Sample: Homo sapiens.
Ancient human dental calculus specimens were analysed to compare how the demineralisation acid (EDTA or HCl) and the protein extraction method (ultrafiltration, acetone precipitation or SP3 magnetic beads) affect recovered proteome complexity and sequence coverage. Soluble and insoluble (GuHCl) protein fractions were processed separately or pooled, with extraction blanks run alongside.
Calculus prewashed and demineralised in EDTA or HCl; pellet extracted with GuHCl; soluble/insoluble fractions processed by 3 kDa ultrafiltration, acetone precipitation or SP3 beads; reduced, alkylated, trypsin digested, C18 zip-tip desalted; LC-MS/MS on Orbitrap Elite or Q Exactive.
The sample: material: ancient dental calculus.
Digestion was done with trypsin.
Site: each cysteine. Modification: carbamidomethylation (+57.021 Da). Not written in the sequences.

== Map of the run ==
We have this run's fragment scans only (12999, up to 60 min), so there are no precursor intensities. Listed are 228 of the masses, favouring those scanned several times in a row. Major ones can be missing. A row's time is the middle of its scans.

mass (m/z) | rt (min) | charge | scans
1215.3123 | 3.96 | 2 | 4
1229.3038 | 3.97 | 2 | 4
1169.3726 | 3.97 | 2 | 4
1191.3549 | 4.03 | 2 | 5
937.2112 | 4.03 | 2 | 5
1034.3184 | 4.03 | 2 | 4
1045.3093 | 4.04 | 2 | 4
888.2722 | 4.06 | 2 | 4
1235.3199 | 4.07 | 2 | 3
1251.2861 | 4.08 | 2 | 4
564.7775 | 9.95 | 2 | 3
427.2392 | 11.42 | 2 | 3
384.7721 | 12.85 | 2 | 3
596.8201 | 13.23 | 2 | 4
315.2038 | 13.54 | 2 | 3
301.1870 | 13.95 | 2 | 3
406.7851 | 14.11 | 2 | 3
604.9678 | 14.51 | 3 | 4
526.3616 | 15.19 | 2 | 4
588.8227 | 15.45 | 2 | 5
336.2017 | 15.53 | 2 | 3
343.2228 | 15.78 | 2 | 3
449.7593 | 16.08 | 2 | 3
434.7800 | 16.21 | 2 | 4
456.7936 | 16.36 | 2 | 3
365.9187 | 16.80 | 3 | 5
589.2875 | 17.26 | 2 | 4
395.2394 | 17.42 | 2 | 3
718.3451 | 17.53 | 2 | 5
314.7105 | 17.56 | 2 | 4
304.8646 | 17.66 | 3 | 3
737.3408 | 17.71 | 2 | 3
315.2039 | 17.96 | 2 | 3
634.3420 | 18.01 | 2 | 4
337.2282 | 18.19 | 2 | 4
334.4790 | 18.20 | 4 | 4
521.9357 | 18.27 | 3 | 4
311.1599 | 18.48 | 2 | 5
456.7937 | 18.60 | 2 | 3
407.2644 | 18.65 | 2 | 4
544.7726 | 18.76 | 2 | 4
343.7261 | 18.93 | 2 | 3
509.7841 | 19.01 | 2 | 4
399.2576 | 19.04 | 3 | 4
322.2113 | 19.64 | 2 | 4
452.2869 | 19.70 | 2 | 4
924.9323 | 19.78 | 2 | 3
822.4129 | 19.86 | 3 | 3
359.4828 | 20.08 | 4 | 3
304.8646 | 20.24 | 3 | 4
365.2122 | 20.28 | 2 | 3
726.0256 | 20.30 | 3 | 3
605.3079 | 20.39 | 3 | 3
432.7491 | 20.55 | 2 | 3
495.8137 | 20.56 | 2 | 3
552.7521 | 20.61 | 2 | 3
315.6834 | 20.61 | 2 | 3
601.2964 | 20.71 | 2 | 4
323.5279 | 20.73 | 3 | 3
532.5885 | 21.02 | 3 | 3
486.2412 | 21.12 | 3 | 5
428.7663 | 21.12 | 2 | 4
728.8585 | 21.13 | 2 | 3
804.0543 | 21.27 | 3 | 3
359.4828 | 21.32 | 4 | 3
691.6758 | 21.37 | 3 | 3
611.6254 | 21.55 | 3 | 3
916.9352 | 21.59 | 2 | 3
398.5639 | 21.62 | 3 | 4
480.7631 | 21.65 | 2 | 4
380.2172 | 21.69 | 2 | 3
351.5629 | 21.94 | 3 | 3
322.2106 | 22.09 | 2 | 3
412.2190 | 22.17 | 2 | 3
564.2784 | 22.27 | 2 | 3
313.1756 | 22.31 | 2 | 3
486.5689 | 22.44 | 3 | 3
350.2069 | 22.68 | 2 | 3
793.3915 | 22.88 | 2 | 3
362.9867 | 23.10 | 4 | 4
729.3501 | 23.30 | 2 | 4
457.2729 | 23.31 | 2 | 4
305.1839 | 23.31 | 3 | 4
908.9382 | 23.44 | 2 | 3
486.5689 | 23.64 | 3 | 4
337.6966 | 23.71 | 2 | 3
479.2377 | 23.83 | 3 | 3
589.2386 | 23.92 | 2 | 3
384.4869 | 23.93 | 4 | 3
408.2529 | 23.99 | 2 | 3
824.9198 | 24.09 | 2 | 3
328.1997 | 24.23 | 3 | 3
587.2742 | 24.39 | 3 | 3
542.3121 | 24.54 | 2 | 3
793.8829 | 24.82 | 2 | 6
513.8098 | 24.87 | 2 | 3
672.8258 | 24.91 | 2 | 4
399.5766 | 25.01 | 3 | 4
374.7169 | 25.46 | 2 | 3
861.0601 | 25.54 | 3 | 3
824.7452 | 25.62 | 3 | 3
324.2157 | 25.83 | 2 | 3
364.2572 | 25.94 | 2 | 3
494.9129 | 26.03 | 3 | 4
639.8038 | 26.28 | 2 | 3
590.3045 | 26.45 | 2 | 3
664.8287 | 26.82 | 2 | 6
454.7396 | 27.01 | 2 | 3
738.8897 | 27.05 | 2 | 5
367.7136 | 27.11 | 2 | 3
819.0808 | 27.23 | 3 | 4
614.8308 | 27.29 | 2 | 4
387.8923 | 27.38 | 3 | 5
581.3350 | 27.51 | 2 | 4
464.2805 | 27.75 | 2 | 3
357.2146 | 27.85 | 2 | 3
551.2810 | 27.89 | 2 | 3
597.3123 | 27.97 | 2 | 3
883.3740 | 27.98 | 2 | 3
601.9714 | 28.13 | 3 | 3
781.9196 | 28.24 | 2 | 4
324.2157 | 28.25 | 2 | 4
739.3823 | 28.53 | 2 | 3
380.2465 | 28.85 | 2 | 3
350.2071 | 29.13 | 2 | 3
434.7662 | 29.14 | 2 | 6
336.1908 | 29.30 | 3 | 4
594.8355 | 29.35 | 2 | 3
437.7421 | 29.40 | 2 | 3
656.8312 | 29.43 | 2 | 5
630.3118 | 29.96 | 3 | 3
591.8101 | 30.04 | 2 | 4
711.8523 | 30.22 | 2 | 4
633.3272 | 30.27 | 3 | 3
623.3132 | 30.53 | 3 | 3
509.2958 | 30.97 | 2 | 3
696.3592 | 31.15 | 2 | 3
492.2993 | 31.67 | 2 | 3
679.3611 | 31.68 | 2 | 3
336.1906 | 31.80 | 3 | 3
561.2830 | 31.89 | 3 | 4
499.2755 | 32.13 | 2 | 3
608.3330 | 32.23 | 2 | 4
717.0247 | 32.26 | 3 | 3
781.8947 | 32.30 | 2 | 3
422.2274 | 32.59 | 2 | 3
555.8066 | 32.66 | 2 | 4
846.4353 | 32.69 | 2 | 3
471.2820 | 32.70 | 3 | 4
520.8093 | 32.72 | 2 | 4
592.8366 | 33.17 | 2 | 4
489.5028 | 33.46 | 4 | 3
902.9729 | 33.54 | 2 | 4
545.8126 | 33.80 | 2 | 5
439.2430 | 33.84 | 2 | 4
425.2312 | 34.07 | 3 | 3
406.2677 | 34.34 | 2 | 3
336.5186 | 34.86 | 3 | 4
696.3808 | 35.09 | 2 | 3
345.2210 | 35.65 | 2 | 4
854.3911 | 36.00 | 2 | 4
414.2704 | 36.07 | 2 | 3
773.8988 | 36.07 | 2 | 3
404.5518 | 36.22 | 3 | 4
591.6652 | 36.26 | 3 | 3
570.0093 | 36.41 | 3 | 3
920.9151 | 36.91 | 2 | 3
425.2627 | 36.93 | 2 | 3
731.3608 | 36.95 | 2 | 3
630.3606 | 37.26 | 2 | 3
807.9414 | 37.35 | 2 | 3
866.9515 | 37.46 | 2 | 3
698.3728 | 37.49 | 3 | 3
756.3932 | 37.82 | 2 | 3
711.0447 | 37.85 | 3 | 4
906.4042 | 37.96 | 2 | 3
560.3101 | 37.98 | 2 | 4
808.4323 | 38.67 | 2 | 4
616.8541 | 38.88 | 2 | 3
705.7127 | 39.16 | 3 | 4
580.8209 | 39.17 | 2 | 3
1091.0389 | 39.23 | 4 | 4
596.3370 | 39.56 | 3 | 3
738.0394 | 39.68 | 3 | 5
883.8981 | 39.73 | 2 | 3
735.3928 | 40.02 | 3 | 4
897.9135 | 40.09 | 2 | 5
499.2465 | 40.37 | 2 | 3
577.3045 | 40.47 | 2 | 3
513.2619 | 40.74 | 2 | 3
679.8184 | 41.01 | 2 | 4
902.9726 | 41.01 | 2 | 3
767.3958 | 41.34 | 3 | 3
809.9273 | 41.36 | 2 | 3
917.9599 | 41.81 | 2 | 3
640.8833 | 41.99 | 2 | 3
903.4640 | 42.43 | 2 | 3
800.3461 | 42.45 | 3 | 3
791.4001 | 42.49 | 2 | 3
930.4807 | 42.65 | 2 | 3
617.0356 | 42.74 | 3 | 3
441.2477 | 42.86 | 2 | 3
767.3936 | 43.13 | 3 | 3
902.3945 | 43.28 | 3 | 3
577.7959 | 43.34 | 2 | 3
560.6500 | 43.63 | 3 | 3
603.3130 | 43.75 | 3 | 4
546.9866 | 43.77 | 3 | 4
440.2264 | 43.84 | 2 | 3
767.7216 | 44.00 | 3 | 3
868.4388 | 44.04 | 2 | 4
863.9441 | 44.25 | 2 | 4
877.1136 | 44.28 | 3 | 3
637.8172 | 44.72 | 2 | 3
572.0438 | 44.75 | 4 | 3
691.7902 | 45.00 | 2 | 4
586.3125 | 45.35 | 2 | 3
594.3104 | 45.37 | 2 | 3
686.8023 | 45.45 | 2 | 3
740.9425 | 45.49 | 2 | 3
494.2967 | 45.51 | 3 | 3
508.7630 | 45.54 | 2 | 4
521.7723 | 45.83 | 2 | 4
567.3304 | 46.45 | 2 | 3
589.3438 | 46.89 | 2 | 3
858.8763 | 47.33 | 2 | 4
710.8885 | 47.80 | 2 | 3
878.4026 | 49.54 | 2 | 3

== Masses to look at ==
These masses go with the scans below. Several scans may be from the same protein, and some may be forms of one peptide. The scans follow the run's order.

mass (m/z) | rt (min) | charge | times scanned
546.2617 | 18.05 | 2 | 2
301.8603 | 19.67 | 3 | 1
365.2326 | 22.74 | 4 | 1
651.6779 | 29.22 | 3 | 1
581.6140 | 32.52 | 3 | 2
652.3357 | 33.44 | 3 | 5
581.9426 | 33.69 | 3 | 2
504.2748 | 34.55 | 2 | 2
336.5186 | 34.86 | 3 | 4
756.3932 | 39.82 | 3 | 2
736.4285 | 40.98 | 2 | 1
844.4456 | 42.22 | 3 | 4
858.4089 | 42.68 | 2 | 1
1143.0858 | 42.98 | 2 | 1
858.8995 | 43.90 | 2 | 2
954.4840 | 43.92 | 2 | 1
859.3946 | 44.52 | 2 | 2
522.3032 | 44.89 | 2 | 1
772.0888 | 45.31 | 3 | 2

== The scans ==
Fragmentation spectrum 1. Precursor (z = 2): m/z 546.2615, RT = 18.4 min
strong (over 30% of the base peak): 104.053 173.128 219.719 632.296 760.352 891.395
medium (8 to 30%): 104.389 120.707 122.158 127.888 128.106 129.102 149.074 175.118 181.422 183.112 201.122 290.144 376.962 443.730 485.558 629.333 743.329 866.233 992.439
What each peak is: 175.12 is y1 +R; 290.14 is y2 +D; 632.30 is y5 +NLN(deam); 760.35 is y6 +Q; 891.40 is y7 +M; 992.44 is y8 +T; 201.12 is b2 +VT; 743.33 is y6-NH3; 183.11 is b2-H2O; 173.13 is a2; 104.05 is Imm-M
Shortlist:
  VTMQNLN(deam)DR (confidence 0.85)
  VTMQN(deam)LNDR (confidence 0.15)
Positional isomers that this scan does not fully resolve.
Source protein: Keratin, type I cytoskeletal 10 (KRT10, P13645) (or a close relative), a common contaminant

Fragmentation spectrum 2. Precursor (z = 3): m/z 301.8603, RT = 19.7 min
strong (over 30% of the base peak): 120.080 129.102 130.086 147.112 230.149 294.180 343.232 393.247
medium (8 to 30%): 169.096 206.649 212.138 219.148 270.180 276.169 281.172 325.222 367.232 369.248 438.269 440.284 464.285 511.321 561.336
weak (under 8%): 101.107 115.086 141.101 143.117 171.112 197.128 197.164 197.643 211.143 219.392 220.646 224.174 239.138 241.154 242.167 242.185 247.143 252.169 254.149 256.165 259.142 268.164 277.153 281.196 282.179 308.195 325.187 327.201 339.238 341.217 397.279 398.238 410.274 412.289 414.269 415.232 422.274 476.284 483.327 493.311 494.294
What each peak is: 147.11 is y1 +K; 294.18 is y2 +F; 393.25 is y3 +V; 197.13 is y3++; 464.29 is y4 +A; 561.34 is y5 +P; 281.17 is y5++; 230.15 is b2 +TK; 343.23 is b3 +I; 440.28 is b4 +P; 220.65 is b4++; 511.32 is b5 +A; 256.17 is b5++; 129.10 is y1-H2O; 130.09 is y1-NH3; 276.17 is y2-H2O; 277.15 is y2-NH3; 212.14 is b2-H2O; 325.22 is b3-H2O; 422.27 is b4-H2O; 493.31 is b5-H2O; 494.29 is b5-NH3; 412.29 is a4; 483.33 is a5; 141.10 is internal PA-CO; 143.12 is internal AV-CO; 169.10 is internal PA; 171.11 is internal AV; 211.14 is internal IP; 219.15 is internal VF-CO; 242.19 is internal KI; 247.14 is internal VF; 268.16 is internal PAV; 282.18 is internal IPA; 339.24 is internal KIP; 410.27 is internal KIPA; 415.23 is internal PAVF; 101.11 is Imm-K; 120.08 is Imm-F
Shortlist:
  TKIPAVFK (confidence 0.99)
Source protein: Beta-lactoglobulin (LGB, P02754, Bos taurus), a common contaminant

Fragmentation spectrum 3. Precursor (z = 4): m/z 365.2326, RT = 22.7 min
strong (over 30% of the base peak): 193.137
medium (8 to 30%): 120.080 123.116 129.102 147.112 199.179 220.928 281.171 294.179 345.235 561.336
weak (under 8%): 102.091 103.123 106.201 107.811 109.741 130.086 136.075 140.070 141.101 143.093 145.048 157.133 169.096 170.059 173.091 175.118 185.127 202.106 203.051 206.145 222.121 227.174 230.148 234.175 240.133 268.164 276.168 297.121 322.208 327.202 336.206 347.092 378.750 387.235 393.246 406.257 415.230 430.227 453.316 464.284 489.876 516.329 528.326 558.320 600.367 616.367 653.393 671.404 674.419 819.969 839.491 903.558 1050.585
Compared with scan 2, the neutral mass is about 554.34 Da heavier. The peaks in common include scan 2's y1, y2, y3, y4, y5 and y5++.
What each peak is: 147.11 is y1 +K; 294.18 is y2 +F; 393.25 is y3 +V; 464.28 is y4 +A; 561.34 is y5 +P; 281.17 is y5++; 674.42 is y6 +I; 903.56 is y8 +TK; 516.33 is y9++ +K; 616.37 is y11++ +AE; 227.17 is b2 +II; 129.10 is y1-H2O; 130.09 is y1-NH3; 276.17 is y2-H2O; 199.18 is a2; 268.16 is internal PAV; 415.23 is internal PAVF; 430.23 is internal AEKT; 120.08 is Imm-F
Shortlist:
  IIAEKTKIPAVFK (confidence 0.99)
Source protein: Beta-lactoglobulin (LGB, P02754, Bos taurus), a common contaminant

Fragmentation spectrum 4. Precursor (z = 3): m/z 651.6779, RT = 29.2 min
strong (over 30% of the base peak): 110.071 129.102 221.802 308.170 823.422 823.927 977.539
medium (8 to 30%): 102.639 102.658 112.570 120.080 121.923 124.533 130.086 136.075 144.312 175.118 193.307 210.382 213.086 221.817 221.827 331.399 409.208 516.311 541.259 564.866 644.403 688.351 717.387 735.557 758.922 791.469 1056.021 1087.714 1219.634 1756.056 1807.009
What each peak is: 175.12 is y1 +R; 516.31 is y4 +ELV; 644.40 is y5 +K; 791.47 is y6 +F; 977.54 is y8 +GE; 1219.63 is y10 +NQ; 717.39 is y12++ +TL; 823.42 is y14++ +PD; 308.17 is b3 +LGH; 213.09 is internal PD; 541.26 is internal PDTLN; 110.07 is Imm-H; 120.08 is Imm-F; 823.93 is y14++ isotope
Shortlist:
  LGHPDTLNQGEFKELVR (confidence 0.99)
Source protein: Protein S100-A9 (S100A9, P06702)

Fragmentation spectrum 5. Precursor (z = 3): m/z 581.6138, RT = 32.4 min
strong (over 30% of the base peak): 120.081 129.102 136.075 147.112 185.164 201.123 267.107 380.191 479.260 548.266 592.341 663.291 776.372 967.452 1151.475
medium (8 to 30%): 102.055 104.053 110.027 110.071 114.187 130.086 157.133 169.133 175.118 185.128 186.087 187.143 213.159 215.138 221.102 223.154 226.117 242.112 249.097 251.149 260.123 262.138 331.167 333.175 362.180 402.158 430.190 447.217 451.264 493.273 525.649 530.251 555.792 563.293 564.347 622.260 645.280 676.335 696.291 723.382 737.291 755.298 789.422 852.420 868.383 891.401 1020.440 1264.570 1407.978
What each peak is: 147.11 is y1 +K; 262.14 is y2 +D; 333.18 is y3 +A; 447.22 is y4 +N; 548.27 is y5 +T; 663.29 is y6 +D; 776.37 is y7 +L; 891.40 is y8 +D; 1020.44 is y9 +E; 1151.48 is y10 +M; 1264.57 is y11 +I; 213.16 is b2 +VI; 479.26 is b4 +EH; 592.34 is b5 +I; 723.38 is b6 +M; 852.42 is b7 +E; 967.45 is b8 +D; 129.10 is y1-H2O; 130.09 is y1-NH3; 430.19 is y4-NH3; 530.25 is y5-H2O; 645.28 is y6-H2O; 185.16 is a2; 451.26 is a4; 564.35 is a5; 186.09 is internal NA; 223.15 is internal HI-CO; 249.10 is internal EH-H2O; 251.15 is internal HI; 267.11 is internal EH; 362.18 is internal IEH-H2O; 380.19 is internal IEH; 402.16 is internal DTNA; 493.27 is internal IEHI; 102.06 is Imm-E; 104.05 is Imm-M; 110.07 is Imm-H
Shortlist:
  VIEHIMEDLDTNADK (confidence 0.99)
Source protein: Protein S100-A9 (S100A9, P06702)

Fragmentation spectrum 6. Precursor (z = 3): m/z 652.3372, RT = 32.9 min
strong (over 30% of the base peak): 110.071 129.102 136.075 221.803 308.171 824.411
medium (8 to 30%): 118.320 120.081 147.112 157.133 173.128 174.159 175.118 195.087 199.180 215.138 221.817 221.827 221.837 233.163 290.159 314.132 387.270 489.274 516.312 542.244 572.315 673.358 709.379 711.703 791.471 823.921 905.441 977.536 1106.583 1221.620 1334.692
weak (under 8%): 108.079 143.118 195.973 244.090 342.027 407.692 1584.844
Compared with scan 4, this peptide measures about 1.98 Da heavier. Recurring here: that scan's b3, y1, y4, y6 and y8. Moved by the same mass, divided by the ion's charge: that scan's y10 to 1221.62, y14++ to 824.41.
What each peak is: 175.12 is y1 +R; 387.27 is y3 +LV; 516.31 is y4 +E; 791.47 is y6 +FK; 977.54 is y8 +GE; 489.27 is y8++; 1106.58 is y9 +Q(deam); 1221.62 is y10 +N(deam); 1334.69 is y11 +L; 824.41 is y14++ +PDT; 308.17 is b3 +LGH; 290.16 is b3-H2O; 143.12 is a2; 195.09 is internal GH; 215.14 is internal TL; 314.13 is internal PDT; 542.24 is internal PDTLN(deam); 110.07 is Imm-H; 120.08 is Imm-F
Shortlist:
  LGHPDTLN(deam)Q(deam)GEFKELVR (confidence 0.95)
Source protein: Protein S100-A9 (S100A9, P06702)

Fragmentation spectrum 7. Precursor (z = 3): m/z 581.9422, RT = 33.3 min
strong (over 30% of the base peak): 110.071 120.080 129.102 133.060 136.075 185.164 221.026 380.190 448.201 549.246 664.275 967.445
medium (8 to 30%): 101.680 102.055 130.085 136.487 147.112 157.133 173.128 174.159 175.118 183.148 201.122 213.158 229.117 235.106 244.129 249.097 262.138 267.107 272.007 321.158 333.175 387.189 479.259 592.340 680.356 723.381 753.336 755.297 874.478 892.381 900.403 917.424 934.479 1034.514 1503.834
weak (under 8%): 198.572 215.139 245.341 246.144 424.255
Relative to scan 5, the neutral mass is about 0.99 Da heavier. The peaks in common include scan 5's b2, b4, b5, b6, b8, y1, y2 and y3. Moved by the same mass: scan 5's y4 to 448.20, y5 to 549.25, y6 to 664.28, y8 to 892.38.
What each peak is: 147.11 is y1 +K; 262.14 is y2 +D; 333.18 is y3 +A; 448.20 is y4 +N(deam); 549.25 is y5 +T; 664.28 is y6 +D; 892.38 is y8 +DL; 213.16 is b2 +VI; 479.26 is b4 +EH; 592.34 is b5 +I; 723.38 is b6 +M; 967.45 is b8 +ED; 129.10 is y1-H2O; 130.09 is y1-NH3; 244.13 is y2-H2O; 185.16 is a2; 380.19 is internal IEH; 102.06 is Imm-E; 110.07 is Imm-H
Shortlist:
  VIEHIMEDLDTN(deam)ADK (confidence 0.99)
Source protein: Protein S100-A9 (S100A9, P06702)

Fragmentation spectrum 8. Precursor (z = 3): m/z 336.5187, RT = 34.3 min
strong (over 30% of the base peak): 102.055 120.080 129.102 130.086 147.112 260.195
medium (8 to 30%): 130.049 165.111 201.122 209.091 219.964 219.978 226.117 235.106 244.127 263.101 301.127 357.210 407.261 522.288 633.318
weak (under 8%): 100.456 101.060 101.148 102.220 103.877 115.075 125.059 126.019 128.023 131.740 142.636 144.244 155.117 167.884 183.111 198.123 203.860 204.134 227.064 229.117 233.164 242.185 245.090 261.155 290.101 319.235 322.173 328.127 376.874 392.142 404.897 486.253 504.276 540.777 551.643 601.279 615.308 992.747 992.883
What each peak is: 147.11 is y1 +K; 260.20 is y2 +L; 407.26 is y3 +F; 204.13 is y3++; 522.29 is y4 +N(deam); 244.13 is b2 +KD; 357.21 is b3 +L; 486.25 is b4 +Q(deam); 601.28 is b5 +N(deam); 129.10 is y1-H2O; 130.09 is y1-NH3; 242.19 is y2-H2O; 504.28 is y4-H2O; 226.12 is b2-H2O; 201.12 is internal DL-CO; 229.12 is internal DL; 233.16 is internal FL-CO; 235.11 is internal N(deam)F-CO; 261.16 is internal FL; 263.10 is internal N(deam)F; 392.14 is internal Q(deam)N(deam)F; 120.08 is Imm-F
Shortlist:
  KDLQ(deam)N(deam)FLK (confidence 0.99)
Source protein: Protein S100-A9 (S100A9, P06702)

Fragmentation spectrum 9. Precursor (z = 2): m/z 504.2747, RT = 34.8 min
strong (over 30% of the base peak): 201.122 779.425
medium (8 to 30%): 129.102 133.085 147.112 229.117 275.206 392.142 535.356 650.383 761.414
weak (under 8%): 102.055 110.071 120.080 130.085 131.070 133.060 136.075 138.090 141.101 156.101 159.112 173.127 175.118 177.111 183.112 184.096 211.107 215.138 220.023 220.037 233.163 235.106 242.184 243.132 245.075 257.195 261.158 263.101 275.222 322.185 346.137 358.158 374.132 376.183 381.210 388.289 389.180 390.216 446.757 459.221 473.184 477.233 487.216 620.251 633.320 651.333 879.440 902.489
What each peak is: 147.11 is y1 +K; 275.21 is y2 +K; 388.29 is y3 +L; 535.36 is y4 +F; 650.38 is y5 +N(deam); 779.43 is y6 +Q(deam); 390.22 is y6++; 446.76 is y7++ +L; 229.12 is b2 +DL; 358.16 is b3 +Q(deam); 473.18 is b4 +N(deam); 620.25 is b5 +F; 129.10 is y1-H2O; 130.09 is y1-NH3; 257.20 is y2-H2O; 211.11 is b2-H2O; 201.12 is a2; 215.14 is internal LQ(deam)-CO; 233.16 is internal FL-CO; 235.11 is internal N(deam)F-CO; 242.18 is internal LK; 243.13 is internal LQ(deam); 245.08 is internal Q(deam)N(deam); 261.16 is internal FL; 263.10 is internal N(deam)F; 376.18 is internal N(deam)FL; 392.14 is internal Q(deam)N(deam)F; 120.08 is Imm-F
Shortlist:
  DLQ(deam)N(deam)FLKK (confidence 0.99)
Source protein: Protein S100-A9 (S100A9, P06702)

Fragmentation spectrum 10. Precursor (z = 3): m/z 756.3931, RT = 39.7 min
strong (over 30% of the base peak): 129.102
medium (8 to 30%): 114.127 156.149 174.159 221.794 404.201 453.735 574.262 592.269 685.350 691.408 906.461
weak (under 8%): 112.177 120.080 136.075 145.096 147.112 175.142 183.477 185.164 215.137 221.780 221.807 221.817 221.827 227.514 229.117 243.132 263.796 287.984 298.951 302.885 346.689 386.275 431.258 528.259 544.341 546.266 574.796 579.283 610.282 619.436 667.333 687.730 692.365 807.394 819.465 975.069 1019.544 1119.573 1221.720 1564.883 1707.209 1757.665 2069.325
What each peak is: -
Shortlist: no reliable match

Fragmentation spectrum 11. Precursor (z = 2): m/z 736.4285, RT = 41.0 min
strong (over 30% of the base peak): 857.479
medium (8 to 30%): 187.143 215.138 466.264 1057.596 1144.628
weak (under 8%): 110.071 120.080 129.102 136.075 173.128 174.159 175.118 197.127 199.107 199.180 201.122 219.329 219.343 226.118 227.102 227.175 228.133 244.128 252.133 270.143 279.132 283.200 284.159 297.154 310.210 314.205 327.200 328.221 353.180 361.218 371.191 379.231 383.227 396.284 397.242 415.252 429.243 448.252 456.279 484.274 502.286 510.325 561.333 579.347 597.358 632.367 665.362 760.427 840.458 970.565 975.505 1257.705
What each peak is: -
Shortlist: none found

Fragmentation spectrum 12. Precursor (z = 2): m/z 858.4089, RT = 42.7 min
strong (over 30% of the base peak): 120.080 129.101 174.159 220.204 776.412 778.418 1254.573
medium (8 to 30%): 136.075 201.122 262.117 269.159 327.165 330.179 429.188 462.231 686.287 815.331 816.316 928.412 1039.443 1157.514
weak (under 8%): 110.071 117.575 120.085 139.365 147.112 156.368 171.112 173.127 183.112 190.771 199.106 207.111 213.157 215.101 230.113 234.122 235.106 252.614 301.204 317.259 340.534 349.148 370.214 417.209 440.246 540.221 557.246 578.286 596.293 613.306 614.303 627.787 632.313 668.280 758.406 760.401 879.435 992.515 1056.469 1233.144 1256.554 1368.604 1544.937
What each peak is: 269.16 is y2 +HI; 429.19 is y3 +C; 557.25 is y4 +Q; 686.29 is y5 +E; 815.33 is y6 +E; 928.41 is y7 +L; 1056.47 is y8 +Q; 1157.51 is y9 +T; 1254.57 is y10 +P; 627.79 is y10++; 1368.60 is y11 +N; 201.12 is b2 +LS; 462.23 is b4 +FN; 540.22 is y4-NH3; 668.28 is y5-H2O; 1039.44 is y8-NH3; 183.11 is b2-H2O; 330.18 is b3-H2O; 173.13 is a2; 327.17 is internal PTQ; 349.15 is internal SFN; 440.25 is internal PTQL; 110.07 is Imm-H; 120.08 is Imm-F
Shortlist:
  LSFNPTQLEEQCHI (confidence 0.99)
Source protein: Beta-lactoglobulin (LGB, P02754, Bos taurus), a common contaminant

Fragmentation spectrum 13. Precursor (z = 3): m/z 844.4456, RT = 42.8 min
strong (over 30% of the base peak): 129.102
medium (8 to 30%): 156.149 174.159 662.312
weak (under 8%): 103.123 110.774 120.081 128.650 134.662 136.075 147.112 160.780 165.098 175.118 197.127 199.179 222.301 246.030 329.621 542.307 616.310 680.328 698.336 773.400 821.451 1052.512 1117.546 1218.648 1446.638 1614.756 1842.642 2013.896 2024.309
What each peak is: -
Shortlist: unknown

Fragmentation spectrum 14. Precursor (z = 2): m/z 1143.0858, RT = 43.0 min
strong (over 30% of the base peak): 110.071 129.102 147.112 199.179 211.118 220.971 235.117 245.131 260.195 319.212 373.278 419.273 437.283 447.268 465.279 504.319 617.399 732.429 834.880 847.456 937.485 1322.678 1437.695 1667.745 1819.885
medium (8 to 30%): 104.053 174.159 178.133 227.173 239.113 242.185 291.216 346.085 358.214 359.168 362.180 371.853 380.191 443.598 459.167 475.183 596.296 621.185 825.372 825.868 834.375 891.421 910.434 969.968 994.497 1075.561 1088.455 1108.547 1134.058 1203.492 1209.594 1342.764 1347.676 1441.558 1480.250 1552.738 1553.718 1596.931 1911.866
What each peak is: 147.11 is y1 +K; 260.20 is y2 +I; 373.28 is y3 +L; 504.32 is y4 +M; 617.40 is y5 +I; 732.43 is y6 +D; 847.46 is y7 +N(deam); 1075.56 is y9 +LD; 1347.68 is y12 +GNT; 1819.89 is y16; 910.43 is y16++; 227.17 is b2 +II; 465.28 is b4 +TH; 937.49 is b8; 994.50 is b9 +G; 1108.55 is b10 +N; 1209.59 is b11 +T; 1322.68 is b12 +L; 1437.70 is b13 +D; 1552.74 is b14 +N(deam); 1667.75 is b15 +D; 834.38 is b15++; 1911.87 is b17 +IM; 129.10 is y1-H2O; 242.19 is y2-H2O; 969.97 is y17-H2O++; 447.27 is b4-H2O; 596.30 is b11-H2O++; 825.37 is b15-H2O++; 825.87 is b15-NH3++; 199.18 is a2; 437.28 is a4; 1134.06 is prec-NH3++; 211.12 is internal TH-CO; 235.12 is internal HP; 239.11 is internal TH; 245.13 is internal IM; 346.09 is internal DN(deam)D; 358.21 is internal IML; 359.17 is internal PNF; 459.17 is internal LDN(deam)D; 475.18 is internal N(deam)DIM; 104.05 is Imm-M; 110.07 is Imm-H; 834.88 is b15++ isotope
Shortlist:
  IITHPNFNGNTLDN(deam)DIMLIK via the M+1 peak (confidence 0.90)
Source protein: Trypsin (P00761, Sus scrofa), a common contaminant

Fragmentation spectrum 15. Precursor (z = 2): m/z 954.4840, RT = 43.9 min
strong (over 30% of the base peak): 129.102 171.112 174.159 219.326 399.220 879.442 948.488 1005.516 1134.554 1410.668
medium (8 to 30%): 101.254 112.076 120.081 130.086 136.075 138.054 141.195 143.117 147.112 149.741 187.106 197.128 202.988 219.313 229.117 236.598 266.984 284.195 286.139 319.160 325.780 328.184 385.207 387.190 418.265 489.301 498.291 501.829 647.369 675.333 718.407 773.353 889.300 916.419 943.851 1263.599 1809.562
What each peak is: 147.11 is y1 +K; 418.27 is y4 +TAV; 489.30 is y5 +A; 647.37 is y7 +SA; 718.41 is y8 +A; 948.49 is y10 +TE; 1005.52 is y11 +G; 1134.55 is y12 +E; 1263.60 is y13 +E; 1410.67 is y14 +F; 171.11 is b2 +AV; 284.20 is b3 +L; 399.22 is b4 +D; 498.29 is b5 +V; 129.10 is y1-H2O; 130.09 is y1-NH3; 143.12 is a2; 229.12 is internal LD; 328.18 is internal VLD; 120.08 is Imm-F
Shortlist:
  AVLDVFEEGTEASAATAVK (confidence 0.99)
Source protein: Alpha-1-antichymotrypsin (SERPINA3, P01011)

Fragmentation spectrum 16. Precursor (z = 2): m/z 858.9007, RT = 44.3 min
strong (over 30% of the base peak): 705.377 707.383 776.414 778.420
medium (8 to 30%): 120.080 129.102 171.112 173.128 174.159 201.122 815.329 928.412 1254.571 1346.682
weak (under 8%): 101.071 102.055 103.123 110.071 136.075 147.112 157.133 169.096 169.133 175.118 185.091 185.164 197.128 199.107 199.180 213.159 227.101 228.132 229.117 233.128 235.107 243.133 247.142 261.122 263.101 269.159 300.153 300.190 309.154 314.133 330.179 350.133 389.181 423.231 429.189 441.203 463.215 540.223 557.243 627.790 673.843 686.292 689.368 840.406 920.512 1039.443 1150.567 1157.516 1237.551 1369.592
Compared with scan 12, this peptide measures about 0.98 Da heavier. Shared peaks include scan 12's y3, y4, y5, y6, y7, y9, y10 and y10++. Shifted by that mass: that scan's b4 to 463.22, y11 to 1369.59.
What each peak is: 269.16 is y2 +HI; 429.19 is y3 +C; 557.24 is y4 +Q; 686.29 is y5 +E; 815.33 is y6 +E; 928.41 is y7 +L; 1157.52 is y9 +TQ; 1254.57 is y10 +P; 627.79 is y10++; 1369.59 is y11 +N(deam); 201.12 is b2 +LS; 463.22 is b4 +FN(deam); 540.22 is y4-NH3; 1039.44 is y8-NH3; 1237.55 is y10-NH3; 330.18 is b3-H2O; 173.13 is a2; 314.13 is internal N(deam)PT; 350.13 is internal SFN(deam); 101.07 is Imm-Q; 102.06 is Imm-E; 110.07 is Imm-H; 120.08 is Imm-F
Shortlist:
  LSFN(deam)PTQLEEQCHI (confidence 0.99)
Source protein: Beta-lactoglobulin (LGB, P02754, Bos taurus), a common contaminant

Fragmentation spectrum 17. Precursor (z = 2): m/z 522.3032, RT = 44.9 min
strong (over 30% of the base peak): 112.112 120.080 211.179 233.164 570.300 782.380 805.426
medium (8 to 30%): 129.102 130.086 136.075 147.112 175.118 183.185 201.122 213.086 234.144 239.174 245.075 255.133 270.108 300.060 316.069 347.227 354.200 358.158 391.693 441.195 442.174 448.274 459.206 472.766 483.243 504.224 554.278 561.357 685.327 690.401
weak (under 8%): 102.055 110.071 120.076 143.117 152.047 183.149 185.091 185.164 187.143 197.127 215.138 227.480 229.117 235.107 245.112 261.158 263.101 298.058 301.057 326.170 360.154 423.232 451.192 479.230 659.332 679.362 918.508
What each peak is: 147.11 is y1 +K; 234.14 is y2 +S; 347.23 is y3 +L; 448.27 is y4 +T; 561.36 is y5 +L; 690.40 is y6 +E; 805.43 is y7 +D; 918.51 is y8 +L; 239.17 is b2 +(+26)-VL; 354.20 is b3 +D; 483.24 is b4 +E; 129.10 is y1-H2O; 130.09 is y1-NH3; 679.36 is b6-H2O; 211.18 is a2; 358.16 is internal LDE; 459.21 is internal DELT; 102.06 is Imm-E
Shortlist:
  (+26)-VLDELTLSK (confidence 0.85)
Source protein: Keratin, type I cytoskeletal 13 (KRT13, P13646) (or a close relative), a common contaminant

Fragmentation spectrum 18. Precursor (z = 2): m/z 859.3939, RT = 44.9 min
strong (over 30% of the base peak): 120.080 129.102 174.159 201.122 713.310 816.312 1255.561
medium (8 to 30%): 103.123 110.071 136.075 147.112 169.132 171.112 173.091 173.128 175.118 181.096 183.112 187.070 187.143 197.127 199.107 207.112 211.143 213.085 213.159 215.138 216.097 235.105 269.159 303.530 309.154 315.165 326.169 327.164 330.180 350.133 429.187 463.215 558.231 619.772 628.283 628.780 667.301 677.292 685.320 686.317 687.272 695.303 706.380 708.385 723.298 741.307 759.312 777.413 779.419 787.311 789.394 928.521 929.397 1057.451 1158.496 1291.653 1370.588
Relative to scan 16, this peptide measures about 0.99 Da heavier. Recurring here: scan 16's b2, b4, y2 and y3. Moved by the same mass: that scan's y4 to 558.23, y5 to 687.27, y6 to 816.31, y7 to 929.40, y9 to 1158.50.
What each peak is: 269.16 is y2 +HI; 429.19 is y3 +C; 558.23 is y4 +Q(deam); 687.27 is y5 +E; 816.31 is y6 +E; 929.40 is y7 +L; 1057.45 is y8 +Q; 1158.50 is y9 +T; 1255.56 is y10 +P; 628.28 is y10++; 1370.59 is y11 +N(deam); 201.12 is b2 +LS; 463.22 is b4 +FN(deam); 619.77 is y10-NH3++; 183.11 is b2-H2O; 330.18 is b3-H2O; 173.13 is a2; 309.15 is internal PTQ-H2O; 327.16 is internal PTQ; 350.13 is internal SFN(deam); 110.07 is Imm-H; 120.08 is Imm-F; 628.78 is y10++ isotope
Shortlist:
  LSFN(deam)PTQLEEQ(deam)CHI (confidence 0.99)
Source protein: Beta-lactoglobulin (LGB, P02754, Bos taurus), a common contaminant

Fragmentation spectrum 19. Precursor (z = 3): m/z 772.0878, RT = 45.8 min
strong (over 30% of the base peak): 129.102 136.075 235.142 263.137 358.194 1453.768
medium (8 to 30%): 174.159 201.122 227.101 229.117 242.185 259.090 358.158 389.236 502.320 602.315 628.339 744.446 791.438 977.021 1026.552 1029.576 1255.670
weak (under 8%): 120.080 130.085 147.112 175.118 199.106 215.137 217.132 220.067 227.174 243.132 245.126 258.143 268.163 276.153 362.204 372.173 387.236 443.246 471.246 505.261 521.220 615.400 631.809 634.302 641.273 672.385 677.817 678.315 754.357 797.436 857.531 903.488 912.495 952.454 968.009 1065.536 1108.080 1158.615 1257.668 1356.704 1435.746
What each peak is: 147.11 is y1 +K; 276.15 is y2 +Q(deam); 389.24 is y3 +L; 502.32 is y4 +L; 615.40 is y5 +I; 744.45 is y6 +E; 857.53 is y7 +L; 1029.58 is y9 +GD; 1158.62 is y10 +E; 1255.67 is y11 +P; 628.34 is y11++; 1356.70 is y12 +T; 1453.77 is y13 +P; 791.44 is y14++ +K; 912.50 is y16++ +EL; 977.02 is y17++ +E; 1026.55 is y18++ +V; 1108.08 is y19++ +Y; 263.14 is b2 +VY; 362.20 is b3 +V; 129.10 is y1-H2O; 130.09 is y1-NH3; 258.14 is y2-H2O; 1435.75 is y13-H2O; 903.49 is y16-H2O++; 968.01 is y17-H2O++; 245.13 is b2-H2O; 471.25 is b8-NH3++; 235.14 is a2; 199.11 is internal PT; 201.12 is internal VE-CO; 215.14 is internal EL-CO; 227.10 is internal PE; 227.17 is internal IL; 229.12 is internal VE; 242.19 is internal LK; 243.13 is internal EL; 259.09 is internal EE; 358.16 is internal VEE; 372.17 is internal EEL; 521.22 is internal YVEE; 641.27 is internal PEGDLE; 136.08 is Imm-Y
Shortlist:
  VYVEELKPTPEGDLEILLQ(deam)K (confidence 0.99)
Source protein: Beta-lactoglobulin (LGB, P02754, Bos taurus), a common contaminant

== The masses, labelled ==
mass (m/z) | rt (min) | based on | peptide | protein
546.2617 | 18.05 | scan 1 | VTMQNLN(deam)DR (site uncertain) | KRT10 (or a close relative), a contaminant
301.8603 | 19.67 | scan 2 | TKIPAVFK | LGB of Bos taurus, a contaminant
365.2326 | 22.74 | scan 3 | IIAEKTKIPAVFK | LGB of Bos taurus, a contaminant
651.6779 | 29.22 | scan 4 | LGHPDTLNQGEFKELVR | S100A9
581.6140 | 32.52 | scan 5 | VIEHIMEDLDTNADK | S100A9
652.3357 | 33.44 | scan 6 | LGHPDTLN(deam)Q(deam)GEFKELVR | S100A9
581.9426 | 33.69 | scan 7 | VIEHIMEDLDTN(deam)ADK | S100A9
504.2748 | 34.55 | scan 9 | DLQ(deam)N(deam)FLKK | S100A9
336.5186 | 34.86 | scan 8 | KDLQ(deam)N(deam)FLK | S100A9
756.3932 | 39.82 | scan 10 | no label | -
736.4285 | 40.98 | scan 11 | no label | -
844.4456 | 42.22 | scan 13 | no label | -
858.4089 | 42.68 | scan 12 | LSFNPTQLEEQCHI | LGB of Bos taurus, a contaminant
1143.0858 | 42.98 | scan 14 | IITHPNFNGNTLDN(deam)DIMLIK via the M+1 peak | Trypsin (P00761) of Sus scrofa, a contaminant
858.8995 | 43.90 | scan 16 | LSFN(deam)PTQLEEQCHI | LGB of Bos taurus, a contaminant
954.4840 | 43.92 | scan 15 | AVLDVFEEGTEASAATAVK | SERPINA3
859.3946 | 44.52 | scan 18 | LSFN(deam)PTQLEEQ(deam)CHI | LGB of Bos taurus, a contaminant
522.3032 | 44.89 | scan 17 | (+26)-VLDELTLSK | KRT13 (or a close relative), a contaminant
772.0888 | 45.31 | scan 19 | VYVEELKPTPEGDLEILLQ(deam)K | LGB of Bos taurus, a contaminant

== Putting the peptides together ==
- Scans 2, 3, 12, 16, 18 and 19: 4 peptides of Beta-lactoglobulin (LGB, P02754, Bos taurus), a common contaminant. These scans cover residues 57-76, 87-99 and 165-178 of its 178 residues.
- Scans 4, 5, 6, 7, 8 and 9: 4 peptides of Protein S100-A9 (S100A9, P06702). These scans cover residues 26-51 and 58-72 of its 114 residues.